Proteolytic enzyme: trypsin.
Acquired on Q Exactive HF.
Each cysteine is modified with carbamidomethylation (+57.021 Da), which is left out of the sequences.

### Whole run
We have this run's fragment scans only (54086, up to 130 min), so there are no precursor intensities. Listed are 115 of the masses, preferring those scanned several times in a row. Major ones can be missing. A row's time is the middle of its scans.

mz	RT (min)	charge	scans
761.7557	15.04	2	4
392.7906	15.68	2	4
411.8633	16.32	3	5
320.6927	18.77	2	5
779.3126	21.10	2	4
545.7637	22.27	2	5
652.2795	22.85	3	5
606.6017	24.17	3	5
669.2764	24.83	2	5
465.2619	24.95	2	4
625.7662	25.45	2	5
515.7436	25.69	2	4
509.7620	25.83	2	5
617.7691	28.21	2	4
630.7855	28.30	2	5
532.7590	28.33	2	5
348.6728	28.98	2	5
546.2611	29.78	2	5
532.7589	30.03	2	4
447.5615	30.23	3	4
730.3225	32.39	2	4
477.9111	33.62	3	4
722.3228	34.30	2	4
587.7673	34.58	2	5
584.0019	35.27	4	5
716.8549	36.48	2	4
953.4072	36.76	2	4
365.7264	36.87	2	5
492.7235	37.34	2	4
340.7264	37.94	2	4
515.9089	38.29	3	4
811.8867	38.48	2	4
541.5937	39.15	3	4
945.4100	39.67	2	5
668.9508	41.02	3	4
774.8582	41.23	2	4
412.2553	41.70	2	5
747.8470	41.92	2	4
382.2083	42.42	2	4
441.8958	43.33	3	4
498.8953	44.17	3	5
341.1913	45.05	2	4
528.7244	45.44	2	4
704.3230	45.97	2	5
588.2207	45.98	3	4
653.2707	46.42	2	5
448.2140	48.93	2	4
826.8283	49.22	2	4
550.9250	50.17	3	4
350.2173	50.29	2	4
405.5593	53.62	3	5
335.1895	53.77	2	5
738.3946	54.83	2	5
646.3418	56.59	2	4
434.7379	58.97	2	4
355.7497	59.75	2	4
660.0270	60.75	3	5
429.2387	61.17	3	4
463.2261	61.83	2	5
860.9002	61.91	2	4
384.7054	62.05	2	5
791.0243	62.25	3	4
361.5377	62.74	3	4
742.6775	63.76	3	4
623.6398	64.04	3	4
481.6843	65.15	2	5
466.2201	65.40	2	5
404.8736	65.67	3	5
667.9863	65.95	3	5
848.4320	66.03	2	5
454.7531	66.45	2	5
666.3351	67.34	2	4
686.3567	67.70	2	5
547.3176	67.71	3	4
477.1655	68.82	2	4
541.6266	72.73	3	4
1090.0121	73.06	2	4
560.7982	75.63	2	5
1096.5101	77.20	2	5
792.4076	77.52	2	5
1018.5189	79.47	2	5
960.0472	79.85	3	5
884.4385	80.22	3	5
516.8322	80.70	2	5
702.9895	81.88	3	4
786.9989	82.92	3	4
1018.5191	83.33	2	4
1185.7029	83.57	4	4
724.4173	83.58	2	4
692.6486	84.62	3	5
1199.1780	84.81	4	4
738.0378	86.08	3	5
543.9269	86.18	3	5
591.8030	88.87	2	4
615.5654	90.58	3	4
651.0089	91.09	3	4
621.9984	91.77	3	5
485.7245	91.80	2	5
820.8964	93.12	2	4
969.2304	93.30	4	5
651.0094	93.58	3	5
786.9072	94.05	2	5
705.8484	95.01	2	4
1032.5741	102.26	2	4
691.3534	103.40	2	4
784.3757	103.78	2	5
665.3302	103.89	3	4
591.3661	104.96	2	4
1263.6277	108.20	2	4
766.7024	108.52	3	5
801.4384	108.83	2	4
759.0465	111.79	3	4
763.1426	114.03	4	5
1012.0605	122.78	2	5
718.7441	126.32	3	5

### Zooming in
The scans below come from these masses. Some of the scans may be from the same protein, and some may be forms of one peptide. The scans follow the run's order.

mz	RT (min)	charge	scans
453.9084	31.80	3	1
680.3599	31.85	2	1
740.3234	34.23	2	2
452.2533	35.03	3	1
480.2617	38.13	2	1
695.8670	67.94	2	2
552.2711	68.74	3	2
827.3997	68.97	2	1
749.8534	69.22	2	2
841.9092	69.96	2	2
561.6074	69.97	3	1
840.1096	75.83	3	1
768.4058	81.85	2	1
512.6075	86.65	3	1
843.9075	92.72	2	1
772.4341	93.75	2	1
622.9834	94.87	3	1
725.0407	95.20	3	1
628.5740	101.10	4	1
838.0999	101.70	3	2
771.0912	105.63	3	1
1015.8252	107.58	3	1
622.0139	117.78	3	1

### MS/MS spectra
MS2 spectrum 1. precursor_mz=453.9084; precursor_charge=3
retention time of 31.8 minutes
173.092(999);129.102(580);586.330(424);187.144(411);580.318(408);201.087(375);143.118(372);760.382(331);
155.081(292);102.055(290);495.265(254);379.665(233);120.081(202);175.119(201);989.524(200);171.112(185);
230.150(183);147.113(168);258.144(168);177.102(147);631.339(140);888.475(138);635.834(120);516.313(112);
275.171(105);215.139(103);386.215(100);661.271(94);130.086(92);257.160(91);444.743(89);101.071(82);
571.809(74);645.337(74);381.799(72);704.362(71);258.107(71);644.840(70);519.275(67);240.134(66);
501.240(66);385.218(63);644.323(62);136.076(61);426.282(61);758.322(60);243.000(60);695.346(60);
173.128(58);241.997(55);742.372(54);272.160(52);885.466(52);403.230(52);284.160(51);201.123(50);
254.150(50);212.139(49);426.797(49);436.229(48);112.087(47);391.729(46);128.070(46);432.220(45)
Matched peaks: 101.07 [immonium Q], 102.06 [immonium E], 129.10 [y1-H2O], 130.09 [y1-NH3], 143.12 [int GI-CO], 147.11 [y1], 171.11 [int GI], 173.09 [a2], 187.14 [int IT-CO], 201.09 [b2], 212.14 [int TK-H2O], 215.14 [int IT], 230.15 [int TK], 254.15 [int GIT-H2O], 257.16 [y2-H2O], 258.11 [b3], 258.14 [y2-NH3], 272.16 [int GIT], 275.17 [y2], 385.22 [y3-H2O], 403.23 [y3], 436.23 [y7-NH3²⁺], 444.74 [y7²⁺], 495.27 [y8²⁺], 516.31 [y4], 571.81 [y10-NH3²⁺], 580.32 [y10²⁺], 631.34 [y5], 635.83 [y11-H2O²⁺], 644.84 [y11²⁺], 645.34 [y11²⁺ isotope], 742.37 [y6-H2O], 760.38 [y6], 888.48 [y7], 989.52 [y8]
Likeliest peptide: AEGITKEDLQQK
Match probability: 99%

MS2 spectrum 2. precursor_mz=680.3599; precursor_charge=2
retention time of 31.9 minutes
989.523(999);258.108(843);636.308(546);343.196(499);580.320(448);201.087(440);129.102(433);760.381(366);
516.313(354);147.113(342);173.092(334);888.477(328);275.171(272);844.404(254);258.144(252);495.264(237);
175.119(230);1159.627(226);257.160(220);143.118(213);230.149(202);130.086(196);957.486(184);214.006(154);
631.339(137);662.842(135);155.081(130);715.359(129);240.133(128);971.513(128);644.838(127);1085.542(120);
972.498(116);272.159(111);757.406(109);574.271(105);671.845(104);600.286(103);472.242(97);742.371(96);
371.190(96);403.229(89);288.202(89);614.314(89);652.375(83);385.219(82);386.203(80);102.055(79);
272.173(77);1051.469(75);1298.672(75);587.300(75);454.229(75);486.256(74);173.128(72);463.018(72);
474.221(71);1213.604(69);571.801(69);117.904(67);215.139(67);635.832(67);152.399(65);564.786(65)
Same neutral mass as scan 1, at another charge and at about the same time. Recurring here: scan 1's y4, y5, y6, y7, y8, y8²⁺, y10²⁺ and y11²⁺.
Matched peaks: 102.06 [immonium E], 129.10 [y1-H2O], 130.09 [y1-NH3], 147.11 [y1], 173.09 [a2], 201.09 [b2], 215.14 [int IT], 230.15 [int TK], 257.16 [y2-H2O], 258.11 [b3], 258.14 [y2-NH3], 272.16 [int GIT], 275.17 [y2], 343.20 [a4], 371.19 [b4], 385.22 [y3-H2O], 386.20 [y3-NH3], 403.23 [y3], 454.23 [b5-H2O], 472.24 [b5], 474.22 [int TKED], 486.26 [y8-H2O²⁺], 495.26 [y8²⁺], 516.31 [y4], 571.80 [y10-NH3²⁺], 580.32 [y10²⁺], 614.31 [y5-NH3], 631.34 [y5], 635.83 [y11-H2O²⁺], 644.84 [y11²⁺], 671.85 [parent-NH3²⁺], 742.37 [y6-H2O], 760.38 [y6], 844.40 [b8], 888.48 [y7], 957.49 [b9], 971.51 [y8-H2O], 972.50 [y8-NH3], 989.52 [y8], 1085.54 [b10], 1159.63 [y10], 1213.60 [b11]
Likeliest peptide: AEGITKEDLQQK
Match probability: 99%

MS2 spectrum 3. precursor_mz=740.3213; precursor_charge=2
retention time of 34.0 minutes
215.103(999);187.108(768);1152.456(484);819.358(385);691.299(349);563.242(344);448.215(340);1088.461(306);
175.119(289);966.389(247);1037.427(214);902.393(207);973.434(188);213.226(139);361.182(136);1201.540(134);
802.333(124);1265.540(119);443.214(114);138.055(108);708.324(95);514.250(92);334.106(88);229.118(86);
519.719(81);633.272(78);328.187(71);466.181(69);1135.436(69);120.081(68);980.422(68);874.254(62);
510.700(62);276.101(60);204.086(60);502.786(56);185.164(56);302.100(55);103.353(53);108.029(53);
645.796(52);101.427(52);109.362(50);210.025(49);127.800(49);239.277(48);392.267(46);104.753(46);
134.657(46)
Matched peaks: 175.12 [y1], 187.11 [a2], 215.10 [b2], 229.12 [int LD], 276.10 [int M[+15.9949]Q], 328.19 [b3], 334.11 [int DAM[+15.9949]], 361.18 [y3], 443.21 [b4], 448.22 [y4], 510.70 [y9-NH3²⁺], 514.25 [b5], 563.24 [y5], 633.27 [y11²⁺], 691.30 [y6], 708.32 [parent-CH4SO²⁺], 802.33 [y7-NH3], 819.36 [y7], 902.39 [y8-CH4SO], 966.39 [y8], 973.43 [y9-CH4SO], 1037.43 [y9], 1088.46 [y10-CH4SO], 1135.44 [y10-NH3], 1152.46 [y10], 1201.54 [y11-CH4SO], 1265.54 [y11]
Likeliest peptide: DVLDAM[+15.9949]QQDSGER
Match probability: 99%

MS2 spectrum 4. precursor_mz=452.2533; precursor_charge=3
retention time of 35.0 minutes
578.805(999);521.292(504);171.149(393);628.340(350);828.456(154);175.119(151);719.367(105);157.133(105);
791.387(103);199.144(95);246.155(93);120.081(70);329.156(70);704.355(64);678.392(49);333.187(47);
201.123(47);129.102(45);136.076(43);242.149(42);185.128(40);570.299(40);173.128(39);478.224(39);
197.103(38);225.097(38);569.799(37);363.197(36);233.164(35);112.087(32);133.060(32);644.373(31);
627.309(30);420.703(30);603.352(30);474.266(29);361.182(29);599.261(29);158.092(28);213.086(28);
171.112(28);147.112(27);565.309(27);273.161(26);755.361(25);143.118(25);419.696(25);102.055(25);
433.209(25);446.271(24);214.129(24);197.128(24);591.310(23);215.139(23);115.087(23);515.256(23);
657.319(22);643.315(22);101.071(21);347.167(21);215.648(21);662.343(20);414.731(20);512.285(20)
Matched peaks: no assignments
Likeliest peptide: none found

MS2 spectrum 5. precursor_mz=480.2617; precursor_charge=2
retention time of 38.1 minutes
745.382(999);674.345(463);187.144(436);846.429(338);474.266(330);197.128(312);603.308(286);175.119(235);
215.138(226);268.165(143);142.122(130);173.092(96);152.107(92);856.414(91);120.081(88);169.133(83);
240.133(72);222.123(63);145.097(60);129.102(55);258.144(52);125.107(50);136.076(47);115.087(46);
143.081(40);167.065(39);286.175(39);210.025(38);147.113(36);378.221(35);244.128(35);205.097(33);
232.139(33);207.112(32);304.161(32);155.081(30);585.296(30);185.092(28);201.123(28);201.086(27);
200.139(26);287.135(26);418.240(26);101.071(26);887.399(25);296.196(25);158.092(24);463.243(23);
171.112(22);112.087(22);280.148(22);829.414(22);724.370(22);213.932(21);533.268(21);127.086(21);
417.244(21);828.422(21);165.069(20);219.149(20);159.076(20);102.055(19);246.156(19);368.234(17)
Matched peaks: 102.06 [immonium E], 112.09 [immonium R-NH3], 115.09 [int AA-CO], 143.08 [int AA], 145.10 [int TA-CO], 155.08 [int TA-H2O], 158.09 [y1-NH3], 171.11 [int GL], 173.09 [int TA], 175.12 [y1], 187.14 [a2], 197.13 [b2-H2O], 201.09 [int AE], 215.14 [b2], 244.13 [int TAA], 268.17 [b3-H2O], 286.18 [b3], 287.14 [y2-NH3], 304.16 [y2], 417.24 [y3], 474.27 [y4], 585.30 [y5-H2O], 603.31 [y5], 674.35 [y6], 745.38 [y7], 828.42 [y8-H2O], 846.43 [y8]
Likeliest peptide: LTAAEGLER
Match probability: 99%

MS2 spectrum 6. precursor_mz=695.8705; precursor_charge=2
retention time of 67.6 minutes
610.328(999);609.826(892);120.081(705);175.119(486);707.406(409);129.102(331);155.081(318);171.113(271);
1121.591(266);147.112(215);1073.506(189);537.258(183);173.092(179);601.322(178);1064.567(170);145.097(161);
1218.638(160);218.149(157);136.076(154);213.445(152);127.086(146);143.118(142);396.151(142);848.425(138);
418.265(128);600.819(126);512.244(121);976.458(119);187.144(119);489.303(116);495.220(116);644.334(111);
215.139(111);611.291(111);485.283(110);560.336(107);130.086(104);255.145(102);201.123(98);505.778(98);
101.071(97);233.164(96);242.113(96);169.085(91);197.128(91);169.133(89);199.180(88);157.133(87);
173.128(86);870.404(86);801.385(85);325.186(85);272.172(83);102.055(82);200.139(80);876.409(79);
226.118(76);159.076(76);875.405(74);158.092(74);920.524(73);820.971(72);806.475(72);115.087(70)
Matched peaks: 120.08 [immonium F], 129.10 [y1-H2O], 130.09 [y1-NH3], 145.10 [a2], 147.11 [y1], 155.08 [b2-H2O], 159.08 [int AS], 173.09 [b2], 200.14 [y2-H2O], 201.12 [y2-NH3], 218.15 [y2], 242.11 [int PGS], 418.27 [y4], 489.30 [y5], 512.24 [int PGSGNV], 560.34 [y6], 600.82 [y13-H2O²⁺], 601.32 [y13-H2O²⁺ isotope], 609.83 [y13²⁺], 610.33 [y13²⁺ isotope], 707.41 [y7], 806.48 [y8], 920.52 [y9], 1064.57 [y11], 1121.59 [y12], 1218.64 [y13]
Likeliest peptide: ATPGSGNVFAASLAK
Match probability: 99%

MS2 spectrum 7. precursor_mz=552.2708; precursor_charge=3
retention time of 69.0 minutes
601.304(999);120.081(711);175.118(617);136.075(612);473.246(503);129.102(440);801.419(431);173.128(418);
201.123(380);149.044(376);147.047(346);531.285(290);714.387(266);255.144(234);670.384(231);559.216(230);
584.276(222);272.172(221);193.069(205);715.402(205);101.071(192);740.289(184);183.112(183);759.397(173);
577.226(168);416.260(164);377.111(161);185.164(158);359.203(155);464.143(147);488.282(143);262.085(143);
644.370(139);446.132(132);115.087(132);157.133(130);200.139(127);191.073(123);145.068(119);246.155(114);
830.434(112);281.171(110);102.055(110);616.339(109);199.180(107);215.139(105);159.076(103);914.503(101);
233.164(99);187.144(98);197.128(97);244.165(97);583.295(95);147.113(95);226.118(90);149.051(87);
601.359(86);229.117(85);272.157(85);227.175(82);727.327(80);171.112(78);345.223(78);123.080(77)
Matched peaks: 101.07 [immonium Q], 136.08 [immonium Y], 173.13 [int SI-CO], 175.12 [y1], 183.11 [int SI-H2O], 201.12 [int SI], 255.14 [y2-NH3], 262.09 [b2], 272.17 [y2], 359.20 [y3], 377.11 [b3], 446.13 [b4-H2O], 464.14 [b4], 473.25 [y4], 559.22 [b5-H2O], 577.23 [b5], 583.30 [y5-H2O], 584.28 [y5-NH3], 601.30 [y5], 714.39 [y6], 740.29 [b6], 801.42 [y7], 914.50 [y8]
Likeliest peptide: M[+15.9949]NDSIYLSIQNSPR at M+1
Match probability: 99%

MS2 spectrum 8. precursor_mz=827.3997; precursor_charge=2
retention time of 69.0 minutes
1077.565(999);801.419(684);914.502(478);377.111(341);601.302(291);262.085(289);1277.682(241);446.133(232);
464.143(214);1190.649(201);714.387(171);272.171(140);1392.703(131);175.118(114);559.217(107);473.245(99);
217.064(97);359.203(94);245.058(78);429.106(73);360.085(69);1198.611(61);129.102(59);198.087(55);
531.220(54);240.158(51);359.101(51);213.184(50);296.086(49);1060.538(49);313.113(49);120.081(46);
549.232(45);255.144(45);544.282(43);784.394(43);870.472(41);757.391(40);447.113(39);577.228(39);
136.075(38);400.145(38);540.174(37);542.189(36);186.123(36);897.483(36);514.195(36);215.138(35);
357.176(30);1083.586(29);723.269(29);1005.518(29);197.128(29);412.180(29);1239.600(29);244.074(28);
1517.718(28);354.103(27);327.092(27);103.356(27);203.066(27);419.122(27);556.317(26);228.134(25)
Matched peaks: 136.08 [immonium Y], 175.12 [y1], 198.09 [b2-CH4SO], 203.07 [int DS], 244.07 [b2-H2O], 245.06 [b2-NH3], 255.14 [y2-NH3], 262.09 [b2], 272.17 [y2], 313.11 [b3-CH4SO], 359.10 [b3-H2O], 359.20 [y3], 360.09 [b3-NH3], 377.11 [b3], 400.15 [b4-CH4SO], 446.13 [b4-H2O], 447.11 [b4-NH3], 464.14 [b4], 473.25 [y4], 549.23 [a5], 559.22 [b5-H2O], 577.23 [b5], 601.30 [y5], 714.39 [y6], 723.27 [b6-NH3], 784.39 [y7-NH3], 801.42 [y7], 897.48 [y8-NH3], 914.50 [y8], 1060.54 [y9-NH3], 1077.57 [y9], 1190.65 [y10], 1277.68 [y11], 1392.70 [y12]
Likeliest peptide: M[+15.9949]NDSIYLSIQNSPR
Match probability: 99%

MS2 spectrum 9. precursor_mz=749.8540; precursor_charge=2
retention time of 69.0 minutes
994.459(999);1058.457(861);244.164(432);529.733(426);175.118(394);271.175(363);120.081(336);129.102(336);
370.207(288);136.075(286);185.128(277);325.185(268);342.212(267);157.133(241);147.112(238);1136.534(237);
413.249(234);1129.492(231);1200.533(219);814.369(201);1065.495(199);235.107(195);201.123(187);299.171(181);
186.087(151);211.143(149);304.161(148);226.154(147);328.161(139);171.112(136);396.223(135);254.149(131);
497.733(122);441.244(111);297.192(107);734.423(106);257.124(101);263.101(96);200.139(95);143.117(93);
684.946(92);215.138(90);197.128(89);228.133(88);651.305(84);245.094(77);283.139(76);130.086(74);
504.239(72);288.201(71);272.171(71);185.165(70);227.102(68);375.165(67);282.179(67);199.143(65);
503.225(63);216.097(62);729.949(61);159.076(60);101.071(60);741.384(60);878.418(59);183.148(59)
Matched peaks: 101.07 [a2], 120.08 [immonium F], 136.08 [immonium Y], 175.12 [y1], 186.09 [b3], 228.13 [int GGL], 271.18 [a4], 299.17 [b4], 304.16 [y2], 342.21 [a5], 370.21 [b5], 413.25 [a6], 441.24 [b6], 497.73 [y8-CH4SO²⁺], 504.24 [y4], 529.73 [y8²⁺], 651.31 [y5], 814.37 [y6], 994.46 [y8-CH4SO], 1058.46 [y8], 1065.50 [y9-CH4SO], 1129.49 [y9], 1136.53 [y10-CH4SO], 1200.53 [y10]
Likeliest peptide: AGGLAAPM[+15.9949]YFAEER
Match probability: 99%

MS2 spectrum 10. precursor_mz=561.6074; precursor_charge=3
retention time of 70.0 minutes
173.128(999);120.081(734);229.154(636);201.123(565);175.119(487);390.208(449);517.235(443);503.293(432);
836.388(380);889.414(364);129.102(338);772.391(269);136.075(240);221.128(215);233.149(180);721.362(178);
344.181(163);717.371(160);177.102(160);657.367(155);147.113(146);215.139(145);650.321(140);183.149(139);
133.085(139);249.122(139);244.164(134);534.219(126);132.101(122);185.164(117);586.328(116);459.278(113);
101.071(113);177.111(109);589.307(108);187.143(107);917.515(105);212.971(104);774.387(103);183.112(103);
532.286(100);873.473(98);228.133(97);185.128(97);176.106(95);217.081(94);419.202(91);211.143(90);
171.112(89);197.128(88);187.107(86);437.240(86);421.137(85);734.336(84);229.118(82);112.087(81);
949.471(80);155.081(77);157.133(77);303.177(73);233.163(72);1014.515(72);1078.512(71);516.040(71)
Matched peaks: 101.07 [immonium Q], 112.09 [immonium R-NH3], 173.13 [a2], 175.12 [y1], 183.11 [b2-H2O], 201.12 [b2], 303.18 [y2], 390.21 [y3], 421.14 [int GSM[+15.9949]E], 503.29 [y4], 586.33 [y5-CH4SO], 650.32 [y5], 657.37 [y6-CH4SO], 721.36 [y6], 734.34 [b7], 772.39 [y7-CH4SO], 836.39 [y7], 949.47 [y8], 1014.52 [y9-CH4SO], 1078.51 [y9]
Likeliest peptide: TVLGSM[+15.9949]ELDAM[+15.9949]LSQR
Match probability: 99%

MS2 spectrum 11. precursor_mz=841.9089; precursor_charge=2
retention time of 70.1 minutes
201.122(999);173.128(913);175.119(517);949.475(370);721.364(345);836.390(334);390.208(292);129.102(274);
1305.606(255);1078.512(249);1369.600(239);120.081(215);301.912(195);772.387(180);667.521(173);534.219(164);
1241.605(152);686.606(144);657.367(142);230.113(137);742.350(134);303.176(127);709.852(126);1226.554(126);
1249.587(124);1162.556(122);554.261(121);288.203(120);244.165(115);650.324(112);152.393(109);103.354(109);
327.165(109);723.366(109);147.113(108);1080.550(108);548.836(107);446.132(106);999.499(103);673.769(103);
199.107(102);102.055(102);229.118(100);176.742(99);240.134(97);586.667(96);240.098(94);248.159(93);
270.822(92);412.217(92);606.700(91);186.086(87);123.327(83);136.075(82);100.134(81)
The same neutral mass as scan 10, in a different charge state and at about the same time. Recurring here: scan 10's y1, y2, y3, y5, y6, y7, y8 and y9.
Matched peaks: 102.06 [immonium E], 173.13 [a2], 175.12 [y1], 201.12 [b2], 229.12 [int LD], 303.18 [y2], 390.21 [y3], 650.32 [y5], 657.37 [y6-CH4SO], 721.36 [y6], 772.39 [y7-CH4SO], 836.39 [y7], 949.48 [y8], 1078.51 [y9], 1305.61 [y12-CH4SO], 1369.60 [y12]
Likeliest peptide: TVLGSM[+15.9949]ELDAM[+15.9949]LSQR
Match probability: 99%

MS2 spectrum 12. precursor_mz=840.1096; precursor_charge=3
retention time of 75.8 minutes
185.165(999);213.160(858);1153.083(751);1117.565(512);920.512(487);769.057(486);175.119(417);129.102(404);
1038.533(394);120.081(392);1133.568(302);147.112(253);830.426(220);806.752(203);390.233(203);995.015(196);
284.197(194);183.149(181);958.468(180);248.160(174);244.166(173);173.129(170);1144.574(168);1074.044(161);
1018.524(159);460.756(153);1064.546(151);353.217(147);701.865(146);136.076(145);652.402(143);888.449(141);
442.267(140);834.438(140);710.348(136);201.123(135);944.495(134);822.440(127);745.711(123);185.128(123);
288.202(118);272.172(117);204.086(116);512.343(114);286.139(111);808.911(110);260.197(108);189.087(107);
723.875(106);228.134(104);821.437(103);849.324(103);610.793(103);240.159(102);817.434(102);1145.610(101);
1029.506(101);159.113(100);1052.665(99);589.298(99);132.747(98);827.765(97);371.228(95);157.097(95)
Matched peaks: 129.10 [y1-H2O], 147.11 [y1], 185.13 [int LA], 185.17 [a2], 189.09 [int ST], 213.16 [b2], 228.13 [int NI], 248.16 [y2], 284.20 [b3], 353.22 [b4-H2O], 371.23 [b4], 390.23 [y4], 442.27 [b5], 701.87 [y14²⁺], 769.06 [y23³⁺], 806.75 [y24³⁺], 821.44 [y16-H2O²⁺], 830.43 [y16²⁺], 944.50 [y18²⁺], 995.02 [y19²⁺], 1018.52 [y11], 1038.53 [y20²⁺], 1064.55 [b21²⁺], 1074.04 [y21²⁺], 1117.57 [y22²⁺], 1144.57 [y23-NH3²⁺], 1153.08 [y23²⁺]
Likeliest peptide: VLASASTLDKELRDGATGNIDAATK at M+1
Match probability: 99%

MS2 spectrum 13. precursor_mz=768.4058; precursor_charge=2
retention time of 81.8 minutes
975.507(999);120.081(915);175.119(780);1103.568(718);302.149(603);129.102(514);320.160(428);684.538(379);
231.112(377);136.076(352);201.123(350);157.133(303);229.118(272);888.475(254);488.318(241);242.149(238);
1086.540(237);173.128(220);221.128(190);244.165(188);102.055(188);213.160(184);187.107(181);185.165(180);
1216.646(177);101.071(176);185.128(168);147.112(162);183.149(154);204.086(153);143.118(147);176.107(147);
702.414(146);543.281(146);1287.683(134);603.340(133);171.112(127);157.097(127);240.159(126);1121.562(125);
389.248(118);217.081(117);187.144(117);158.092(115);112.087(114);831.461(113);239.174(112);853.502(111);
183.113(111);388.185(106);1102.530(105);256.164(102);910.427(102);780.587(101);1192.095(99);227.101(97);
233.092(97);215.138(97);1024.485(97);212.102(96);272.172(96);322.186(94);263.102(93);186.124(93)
Matched peaks: 101.07 [immonium Q], 102.06 [immonium E], 112.09 [immonium R-NH3], 120.08 [immonium F], 157.13 [int AL-CO], 158.09 [y1-NH3], 173.13 [int LS-CO], 175.12 [y1], 183.11 [int LS-H2O], 185.13 [int AL], 201.12 [int LS], 221.13 [a2], 229.12 [int EV], 231.11 [b2-H2O], 242.15 [int LQ], 302.15 [b3-H2O], 320.16 [b3], 488.32 [y4], 543.28 [y10-H2O²⁺], 603.34 [y5], 702.41 [y6], 831.46 [y7], 888.48 [y8], 975.51 [y9], 1086.54 [y10-NH3], 1103.57 [y10], 1216.65 [y11], 1287.68 [y12]
Likeliest peptide: FTALQSGEVDILSR
Match probability: 80%
Next best: FTALQSGEVDLLSR, 20%
I/L variants: identical fragment masses.

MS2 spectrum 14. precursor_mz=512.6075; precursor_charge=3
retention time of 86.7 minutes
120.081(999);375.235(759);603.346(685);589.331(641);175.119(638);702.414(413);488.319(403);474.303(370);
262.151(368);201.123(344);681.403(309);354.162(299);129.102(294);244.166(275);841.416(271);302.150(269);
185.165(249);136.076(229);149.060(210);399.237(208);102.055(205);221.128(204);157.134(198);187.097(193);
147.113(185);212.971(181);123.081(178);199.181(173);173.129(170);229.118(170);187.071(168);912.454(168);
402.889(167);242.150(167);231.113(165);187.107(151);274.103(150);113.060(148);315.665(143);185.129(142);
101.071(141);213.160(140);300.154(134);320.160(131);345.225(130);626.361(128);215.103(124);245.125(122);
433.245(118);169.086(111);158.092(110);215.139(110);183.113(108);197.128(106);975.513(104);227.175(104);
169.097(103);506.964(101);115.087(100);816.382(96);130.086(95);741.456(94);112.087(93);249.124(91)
Matched peaks: 101.07 [immonium Q], 102.06 [immonium E], 112.09 [immonium R-NH3], 120.08 [immonium F], 158.09 [y1-NH3], 175.12 [y1], 221.13 [a2], 231.11 [b2-H2O], 245.13 [y2-NH3], 249.12 [b2], 262.15 [y2], 274.10 [int SGE], 302.15 [b3-H2O], 320.16 [b3], 375.24 [y3], 433.25 [b4], 488.32 [y4], 603.35 [y5], 702.41 [y6], 816.38 [b8-H2O], 975.51 [y9]
Likeliest peptide: FTALQSGEVDILSR
Match probability: 80%
Next best: FTALQSGEVDLLSR, 20%
I/L variants: identical fragment masses.

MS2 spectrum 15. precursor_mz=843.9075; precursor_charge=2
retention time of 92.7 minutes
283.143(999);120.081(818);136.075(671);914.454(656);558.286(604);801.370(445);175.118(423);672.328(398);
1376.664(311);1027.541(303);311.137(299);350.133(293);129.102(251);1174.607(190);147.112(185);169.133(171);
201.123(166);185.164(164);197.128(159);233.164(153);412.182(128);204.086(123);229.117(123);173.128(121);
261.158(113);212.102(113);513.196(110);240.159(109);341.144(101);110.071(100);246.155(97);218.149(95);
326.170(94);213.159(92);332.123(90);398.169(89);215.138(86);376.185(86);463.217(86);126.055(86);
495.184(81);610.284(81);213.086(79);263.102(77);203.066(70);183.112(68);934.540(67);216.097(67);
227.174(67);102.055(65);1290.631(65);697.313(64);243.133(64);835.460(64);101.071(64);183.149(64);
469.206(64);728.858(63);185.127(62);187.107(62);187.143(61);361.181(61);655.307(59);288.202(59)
Matched peaks: 102.06 [immonium E], 120.08 [immonium F], 129.10 [y1-H2O], 136.08 [immonium Y], 147.11 [y1], 201.12 [y2-NH3], 203.07 [int SD], 212.10 [int NP], 215.14 [int LE-CO], 218.15 [y2], 227.17 [int LL], 233.16 [int FL-CO], 243.13 [int LE], 261.16 [int FL], 263.10 [int DF], 283.14 [a2], 311.14 [b2], 332.12 [int FSD-H2O], 341.14 [int ENP], 350.13 [int FSD], 376.19 [int DFL], 398.17 [b3], 412.18 [int PNEA], 463.22 [int SDFL], 495.18 [b4-H2O], 513.20 [b4], 558.29 [y5], 655.31 [y6-NH3], 672.33 [y6], 801.37 [y7], 914.45 [y8], 1027.54 [y9], 1174.61 [y10], 1376.66 [y12]
Likeliest peptide: YFSDFLLENPNEAK
Match probability: 99%

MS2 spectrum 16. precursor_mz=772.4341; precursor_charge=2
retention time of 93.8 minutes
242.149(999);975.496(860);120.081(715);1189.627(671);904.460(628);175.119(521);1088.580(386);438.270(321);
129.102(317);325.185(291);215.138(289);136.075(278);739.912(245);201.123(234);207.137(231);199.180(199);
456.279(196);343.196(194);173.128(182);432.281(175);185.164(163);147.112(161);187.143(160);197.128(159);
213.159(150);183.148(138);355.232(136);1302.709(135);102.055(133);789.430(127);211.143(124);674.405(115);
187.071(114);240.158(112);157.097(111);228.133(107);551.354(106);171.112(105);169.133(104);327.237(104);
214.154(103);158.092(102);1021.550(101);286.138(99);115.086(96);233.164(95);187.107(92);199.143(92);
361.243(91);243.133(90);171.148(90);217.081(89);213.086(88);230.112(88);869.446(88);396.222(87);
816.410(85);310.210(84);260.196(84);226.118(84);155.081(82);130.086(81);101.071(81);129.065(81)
Matched peaks: 101.07 [a2], 102.06 [immonium E], 129.07 [b2], 129.10 [y1-H2O], 130.09 [y1-NH3], 147.11 [y1], 187.07 [int AD], 187.14 [int IT-CO], 197.13 [int IT-H2O], 214.15 [a3], 215.14 [int IT], 242.15 [b3], 243.13 [int IE], 260.20 [y2], 327.24 [a4], 355.23 [b4], 361.24 [y3], 432.28 [y4], 438.27 [b5-H2O], 456.28 [b5], 551.35 [b6-H2O], 674.41 [y6], 789.43 [y7], 904.46 [y8], 975.50 [y9], 1088.58 [y10], 1189.63 [y11], 1302.71 [y12]
Likeliest peptide: GAIITLADDIEATLK
Match probability: 99%

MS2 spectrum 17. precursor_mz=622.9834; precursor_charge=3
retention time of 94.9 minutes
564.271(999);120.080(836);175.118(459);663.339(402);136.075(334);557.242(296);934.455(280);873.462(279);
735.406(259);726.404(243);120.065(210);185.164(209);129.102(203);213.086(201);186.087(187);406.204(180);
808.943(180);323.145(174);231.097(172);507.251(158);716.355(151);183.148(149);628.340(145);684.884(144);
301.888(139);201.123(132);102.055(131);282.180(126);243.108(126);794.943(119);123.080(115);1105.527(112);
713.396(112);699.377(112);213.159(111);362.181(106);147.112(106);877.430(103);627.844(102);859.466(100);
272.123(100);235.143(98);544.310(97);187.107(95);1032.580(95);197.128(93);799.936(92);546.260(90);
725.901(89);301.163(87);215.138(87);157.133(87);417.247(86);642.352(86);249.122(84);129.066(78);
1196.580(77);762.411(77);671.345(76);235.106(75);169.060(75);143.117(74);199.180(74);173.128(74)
Matched peaks: 120.08 [immonium F], 136.08 [immonium Y], 169.06 [b2-NH3], 175.12 [y1], 186.09 [b2], 235.11 [int AY], 243.11 [b3], 272.12 [int VGD], 282.18 [int PIA], 406.20 [y4], 507.25 [y5], 544.31 [int PIAYV], 546.26 [y6-H2O], 564.27 [y6], 663.34 [y7], 671.35 [b7], 762.41 [y8], 877.43 [y9], 934.46 [y10], 1105.53 [b11], 1196.58 [y12]
Likeliest peptide: GQGFPIAYVGDVVGTGSSR
Match probability: 99%

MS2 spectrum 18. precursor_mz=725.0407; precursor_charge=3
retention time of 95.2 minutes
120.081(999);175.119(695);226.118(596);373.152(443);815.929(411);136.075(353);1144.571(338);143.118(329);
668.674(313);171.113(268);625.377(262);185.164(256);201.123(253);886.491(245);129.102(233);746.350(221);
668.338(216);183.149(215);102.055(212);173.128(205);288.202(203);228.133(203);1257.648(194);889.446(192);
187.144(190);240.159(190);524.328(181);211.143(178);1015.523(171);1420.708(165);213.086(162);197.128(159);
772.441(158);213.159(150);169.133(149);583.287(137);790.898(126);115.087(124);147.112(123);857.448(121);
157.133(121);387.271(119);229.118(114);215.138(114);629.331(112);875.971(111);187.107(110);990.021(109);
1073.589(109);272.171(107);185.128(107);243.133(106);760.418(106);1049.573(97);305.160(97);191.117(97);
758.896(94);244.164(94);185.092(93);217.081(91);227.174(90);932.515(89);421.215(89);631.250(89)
Matched peaks: 102.06 [immonium E], 120.08 [immonium F], 136.08 [immonium Y], 143.12 [a2], 171.11 [b2], 175.12 [y1], 183.15 [int PL-CO], 185.16 [int VL-CO], 211.14 [int PL], 213.16 [int VL], 215.14 [int IE-CO], 226.12 [int PQ], 243.13 [int IE], 288.20 [y2], 373.15 [int PQM[+15.9949]], 387.27 [y3], 524.33 [y4], 583.29 [int PQM[+15.9949]PL], 625.38 [y5], 629.33 [y10²⁺], 668.34 [y16³⁺], 668.67 [y16³⁺ isotope], 746.35 [int PQM[+15.9949]PLY], 758.90 [y12-NH3²⁺], 772.44 [y6], 815.93 [y13²⁺], 857.45 [y14-CH4SO²⁺], 886.49 [y7], 889.45 [y14²⁺], 1015.52 [y8], 1144.57 [y9], 1257.65 [y10], 1420.71 [y11]
Likeliest peptide: VAPQM[+15.9949]PLYIEENFTHVLR
Match probability: 99%

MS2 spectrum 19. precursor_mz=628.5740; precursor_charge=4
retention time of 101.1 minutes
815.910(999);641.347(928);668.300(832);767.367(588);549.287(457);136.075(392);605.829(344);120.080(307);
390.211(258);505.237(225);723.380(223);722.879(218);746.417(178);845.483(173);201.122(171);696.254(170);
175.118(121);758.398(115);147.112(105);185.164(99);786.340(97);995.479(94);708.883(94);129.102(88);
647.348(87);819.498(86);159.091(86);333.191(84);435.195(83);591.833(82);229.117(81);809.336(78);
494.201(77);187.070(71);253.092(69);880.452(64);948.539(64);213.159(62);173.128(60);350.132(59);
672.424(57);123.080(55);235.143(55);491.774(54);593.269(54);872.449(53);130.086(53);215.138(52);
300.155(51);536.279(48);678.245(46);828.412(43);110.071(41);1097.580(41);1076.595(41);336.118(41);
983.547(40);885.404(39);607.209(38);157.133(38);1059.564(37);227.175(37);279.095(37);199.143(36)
Matched peaks: 110.07 [immonium H], 129.10 [y1-H2O], 130.09 [y1-NH3], 136.08 [immonium Y], 147.11 [y1], 159.09 [immonium W], 185.16 [int VL-CO], 187.07 [int AD], 199.14 [int VV], 201.12 [int DL-CO], 213.16 [int VL], 229.12 [int DL], 253.09 [int HD], 279.10 [int YD], 300.16 [int DLA], 333.19 [y2], 336.12 [int YDG], 350.13 [int YAD], 390.21 [y3], 435.20 [b3], 491.77 [b8²⁺], 505.24 [y4], 549.29 [b9²⁺], 605.83 [b10²⁺], 641.35 [b11²⁺], 647.35 [b5], 668.30 [y5], 722.88 [b12²⁺], 723.38 [b12²⁺ isotope], 746.42 [b6], 758.40 [b13²⁺], 767.37 [y6], 815.91 [b14²⁺], 845.48 [b7], 872.45 [b15²⁺], 880.45 [y7], 995.48 [y8]
Likeliest peptide: RYDVLVVHDLAYADIVYDGWK at M+1
Match probability: 99%

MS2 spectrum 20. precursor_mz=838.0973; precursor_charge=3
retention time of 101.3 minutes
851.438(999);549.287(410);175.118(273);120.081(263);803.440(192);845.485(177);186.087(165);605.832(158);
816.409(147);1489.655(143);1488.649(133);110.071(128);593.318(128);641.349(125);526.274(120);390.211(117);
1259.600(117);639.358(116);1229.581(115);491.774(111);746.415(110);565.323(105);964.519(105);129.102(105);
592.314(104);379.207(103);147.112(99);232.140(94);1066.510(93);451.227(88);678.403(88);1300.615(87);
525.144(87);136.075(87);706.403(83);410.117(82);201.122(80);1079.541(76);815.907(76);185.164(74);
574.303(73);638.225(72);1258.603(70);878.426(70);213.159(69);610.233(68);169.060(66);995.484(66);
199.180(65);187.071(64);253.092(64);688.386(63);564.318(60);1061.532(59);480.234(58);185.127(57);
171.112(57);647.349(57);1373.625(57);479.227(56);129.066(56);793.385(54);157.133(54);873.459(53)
Matched peaks: 110.07 [immonium H], 129.10 [y1-H2O], 136.08 [immonium Y], 147.11 [y1], 390.21 [y3], 451.23 [int VVHD], 491.77 [b8²⁺], 549.29 [b9²⁺], 605.83 [b10²⁺], 641.35 [b11²⁺], 647.35 [b5], 746.42 [b6], 815.91 [b14²⁺], 816.41 [b14²⁺ isotope], 845.49 [b7], 995.48 [y8], 1066.51 [y9], 1229.58 [y10], 1300.62 [y11]
Likeliest peptide: RYDVLVVHDLAYADIVYDGWK at M+2
Match probability: 99%

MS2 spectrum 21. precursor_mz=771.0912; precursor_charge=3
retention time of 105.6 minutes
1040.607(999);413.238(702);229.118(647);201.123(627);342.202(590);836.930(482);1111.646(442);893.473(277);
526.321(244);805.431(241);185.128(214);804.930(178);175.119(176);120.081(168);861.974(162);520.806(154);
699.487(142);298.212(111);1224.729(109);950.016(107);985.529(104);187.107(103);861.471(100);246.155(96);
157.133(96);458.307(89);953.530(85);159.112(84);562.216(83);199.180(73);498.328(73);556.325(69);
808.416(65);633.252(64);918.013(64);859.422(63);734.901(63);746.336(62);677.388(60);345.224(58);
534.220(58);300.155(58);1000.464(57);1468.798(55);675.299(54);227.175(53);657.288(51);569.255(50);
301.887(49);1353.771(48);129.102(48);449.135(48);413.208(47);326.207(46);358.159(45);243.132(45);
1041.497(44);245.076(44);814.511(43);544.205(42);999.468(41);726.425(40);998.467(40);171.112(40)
Matched peaks: 157.13 [int IA-CO], 171.11 [int LG], 175.12 [y1], 185.13 [int IA], 199.18 [int II-CO], 201.12 [a2], 227.18 [int II], 229.12 [b2], 243.13 [int EL], 245.08 [int DE], 246.16 [y2], 298.21 [int IIA], 342.20 [b3], 345.22 [y3], 358.16 [int DEL], 413.24 [b4], 449.14 [int GM[+15.9949]DE], 458.31 [y4], 498.33 [a5], 520.81 [y9²⁺], 526.32 [b5], 556.33 [y10²⁺], 677.39 [y12²⁺], 699.49 [y6], 734.90 [y13²⁺], 804.93 [y15-CH4SO²⁺], 805.43 [y15-CH4SO²⁺ isotope], 808.42 [y14²⁺], 814.51 [y7], 836.93 [y15²⁺], 861.47 [y16-CH4SO²⁺], 861.97 [y16-CH4SO²⁺ isotope], 893.47 [y16²⁺], 918.01 [y17-CH4SO²⁺], 950.02 [y17²⁺], 953.53 [y18-CH4SO²⁺], 985.53 [y18²⁺], 1040.61 [y9], 1111.65 [y10], 1224.73 [y11], 1353.77 [y12], 1468.80 [y13]
Likeliest peptide: DIIAILGM[+15.9949]DELAPEDKLLVAR
Match probability: 75%

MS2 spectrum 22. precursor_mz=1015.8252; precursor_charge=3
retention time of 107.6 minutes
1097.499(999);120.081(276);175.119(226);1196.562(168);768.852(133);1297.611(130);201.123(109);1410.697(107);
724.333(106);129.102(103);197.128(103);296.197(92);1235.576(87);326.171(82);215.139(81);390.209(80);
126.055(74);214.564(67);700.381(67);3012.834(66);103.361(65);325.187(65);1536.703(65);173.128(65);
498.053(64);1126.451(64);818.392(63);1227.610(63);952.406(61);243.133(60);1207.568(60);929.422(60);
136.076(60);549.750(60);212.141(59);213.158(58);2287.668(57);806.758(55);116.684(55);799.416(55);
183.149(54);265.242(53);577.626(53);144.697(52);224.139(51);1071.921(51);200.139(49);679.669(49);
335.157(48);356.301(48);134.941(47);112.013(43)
Matched peaks: 120.08 [immonium F], 136.08 [immonium Y], 173.13 [int VT-CO], 175.12 [y1], 197.13 [int VP], 201.12 [int VT], 212.14 [b2-H2O], 213.16 [int VI], 215.14 [int IT], 390.21 [y3], 724.33 [b13-H2O²⁺], 768.85 [b14²⁺], 818.39 [b15²⁺], 1097.50 [y9], 1196.56 [y10], 1235.58 [b11], 1297.61 [y11], 1410.70 [y12], 1536.70 [b14]
Likeliest peptide: KTAEDYLGET[+27.9949]VTEAVITVPAYFNDSQR
Match probability: 20%
Next best: KT[+27.9949]AEDYLGETVTEAVITVPAYFNDSQR, 10%; KTAEDYLGETVT[+27.9949]EAVITVPAYFNDSQR, 5%
Positional isomers that this scan does not fully resolve.

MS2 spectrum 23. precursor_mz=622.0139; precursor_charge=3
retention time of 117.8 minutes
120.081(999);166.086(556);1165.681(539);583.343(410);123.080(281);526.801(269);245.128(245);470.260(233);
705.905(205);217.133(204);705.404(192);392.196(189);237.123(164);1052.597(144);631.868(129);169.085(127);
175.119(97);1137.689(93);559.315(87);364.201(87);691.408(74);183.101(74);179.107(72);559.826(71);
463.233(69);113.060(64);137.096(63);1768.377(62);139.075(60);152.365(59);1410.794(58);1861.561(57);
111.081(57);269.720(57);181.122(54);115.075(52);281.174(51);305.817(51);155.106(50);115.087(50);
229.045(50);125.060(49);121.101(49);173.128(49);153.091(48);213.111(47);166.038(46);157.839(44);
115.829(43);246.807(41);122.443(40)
Matched peaks: 120.08 [immonium F], 166.09 [y1], 173.13 [a2], 217.13 [int PF-CO], 237.12 [y2], 245.13 [int PF], 392.20 [int PFF], 463.23 [int PFFA], 470.26 [b8²⁺], 526.80 [b9²⁺], 583.34 [b10²⁺], 631.87 [b11²⁺], 705.40 [b12²⁺], 705.91 [b12²⁺ isotope], 1052.60 [b9], 1137.69 [a10], 1165.68 [b10]
Likeliest peptide: SIQHFRVALIPFFAAF
Match probability: 90%

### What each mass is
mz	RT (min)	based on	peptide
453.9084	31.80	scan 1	AEGITKEDLQQK
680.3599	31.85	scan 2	AEGITKEDLQQK
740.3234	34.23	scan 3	DVLDAM[+15.9949]QQDSGER
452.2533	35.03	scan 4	not assigned
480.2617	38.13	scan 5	LTAAEGLER
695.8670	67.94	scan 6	ATPGSGNVFAASLAK
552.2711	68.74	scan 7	M[+15.9949]NDSIYLSIQNSPR at M+1
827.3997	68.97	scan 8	M[+15.9949]NDSIYLSIQNSPR
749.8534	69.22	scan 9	AGGLAAPM[+15.9949]YFAEER
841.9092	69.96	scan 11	TVLGSM[+15.9949]ELDAM[+15.9949]LSQR
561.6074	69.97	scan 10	TVLGSM[+15.9949]ELDAM[+15.9949]LSQR
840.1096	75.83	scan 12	VLASASTLDKELRDGATGNIDAATK at M+1
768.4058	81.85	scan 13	FTALQSGEVDILSR (I or L uncertain)
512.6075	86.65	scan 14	FTALQSGEVDILSR (I or L uncertain)
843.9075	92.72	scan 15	YFSDFLLENPNEAK
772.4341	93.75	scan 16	GAIITLADDIEATLK
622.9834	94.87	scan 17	GQGFPIAYVGDVVGTGSSR
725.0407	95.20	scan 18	VAPQM[+15.9949]PLYIEENFTHVLR
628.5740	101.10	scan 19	RYDVLVVHDLAYADIVYDGWK at M+1
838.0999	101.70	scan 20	RYDVLVVHDLAYADIVYDGWK at M+2
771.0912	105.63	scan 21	DIIAILGM[+15.9949]DELAPEDKLLVAR (uncertain)
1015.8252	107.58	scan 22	KTAEDYLGET[+27.9949]VTEAVITVPAYFNDSQR (only a guess)
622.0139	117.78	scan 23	SIQHFRVALIPFFAAF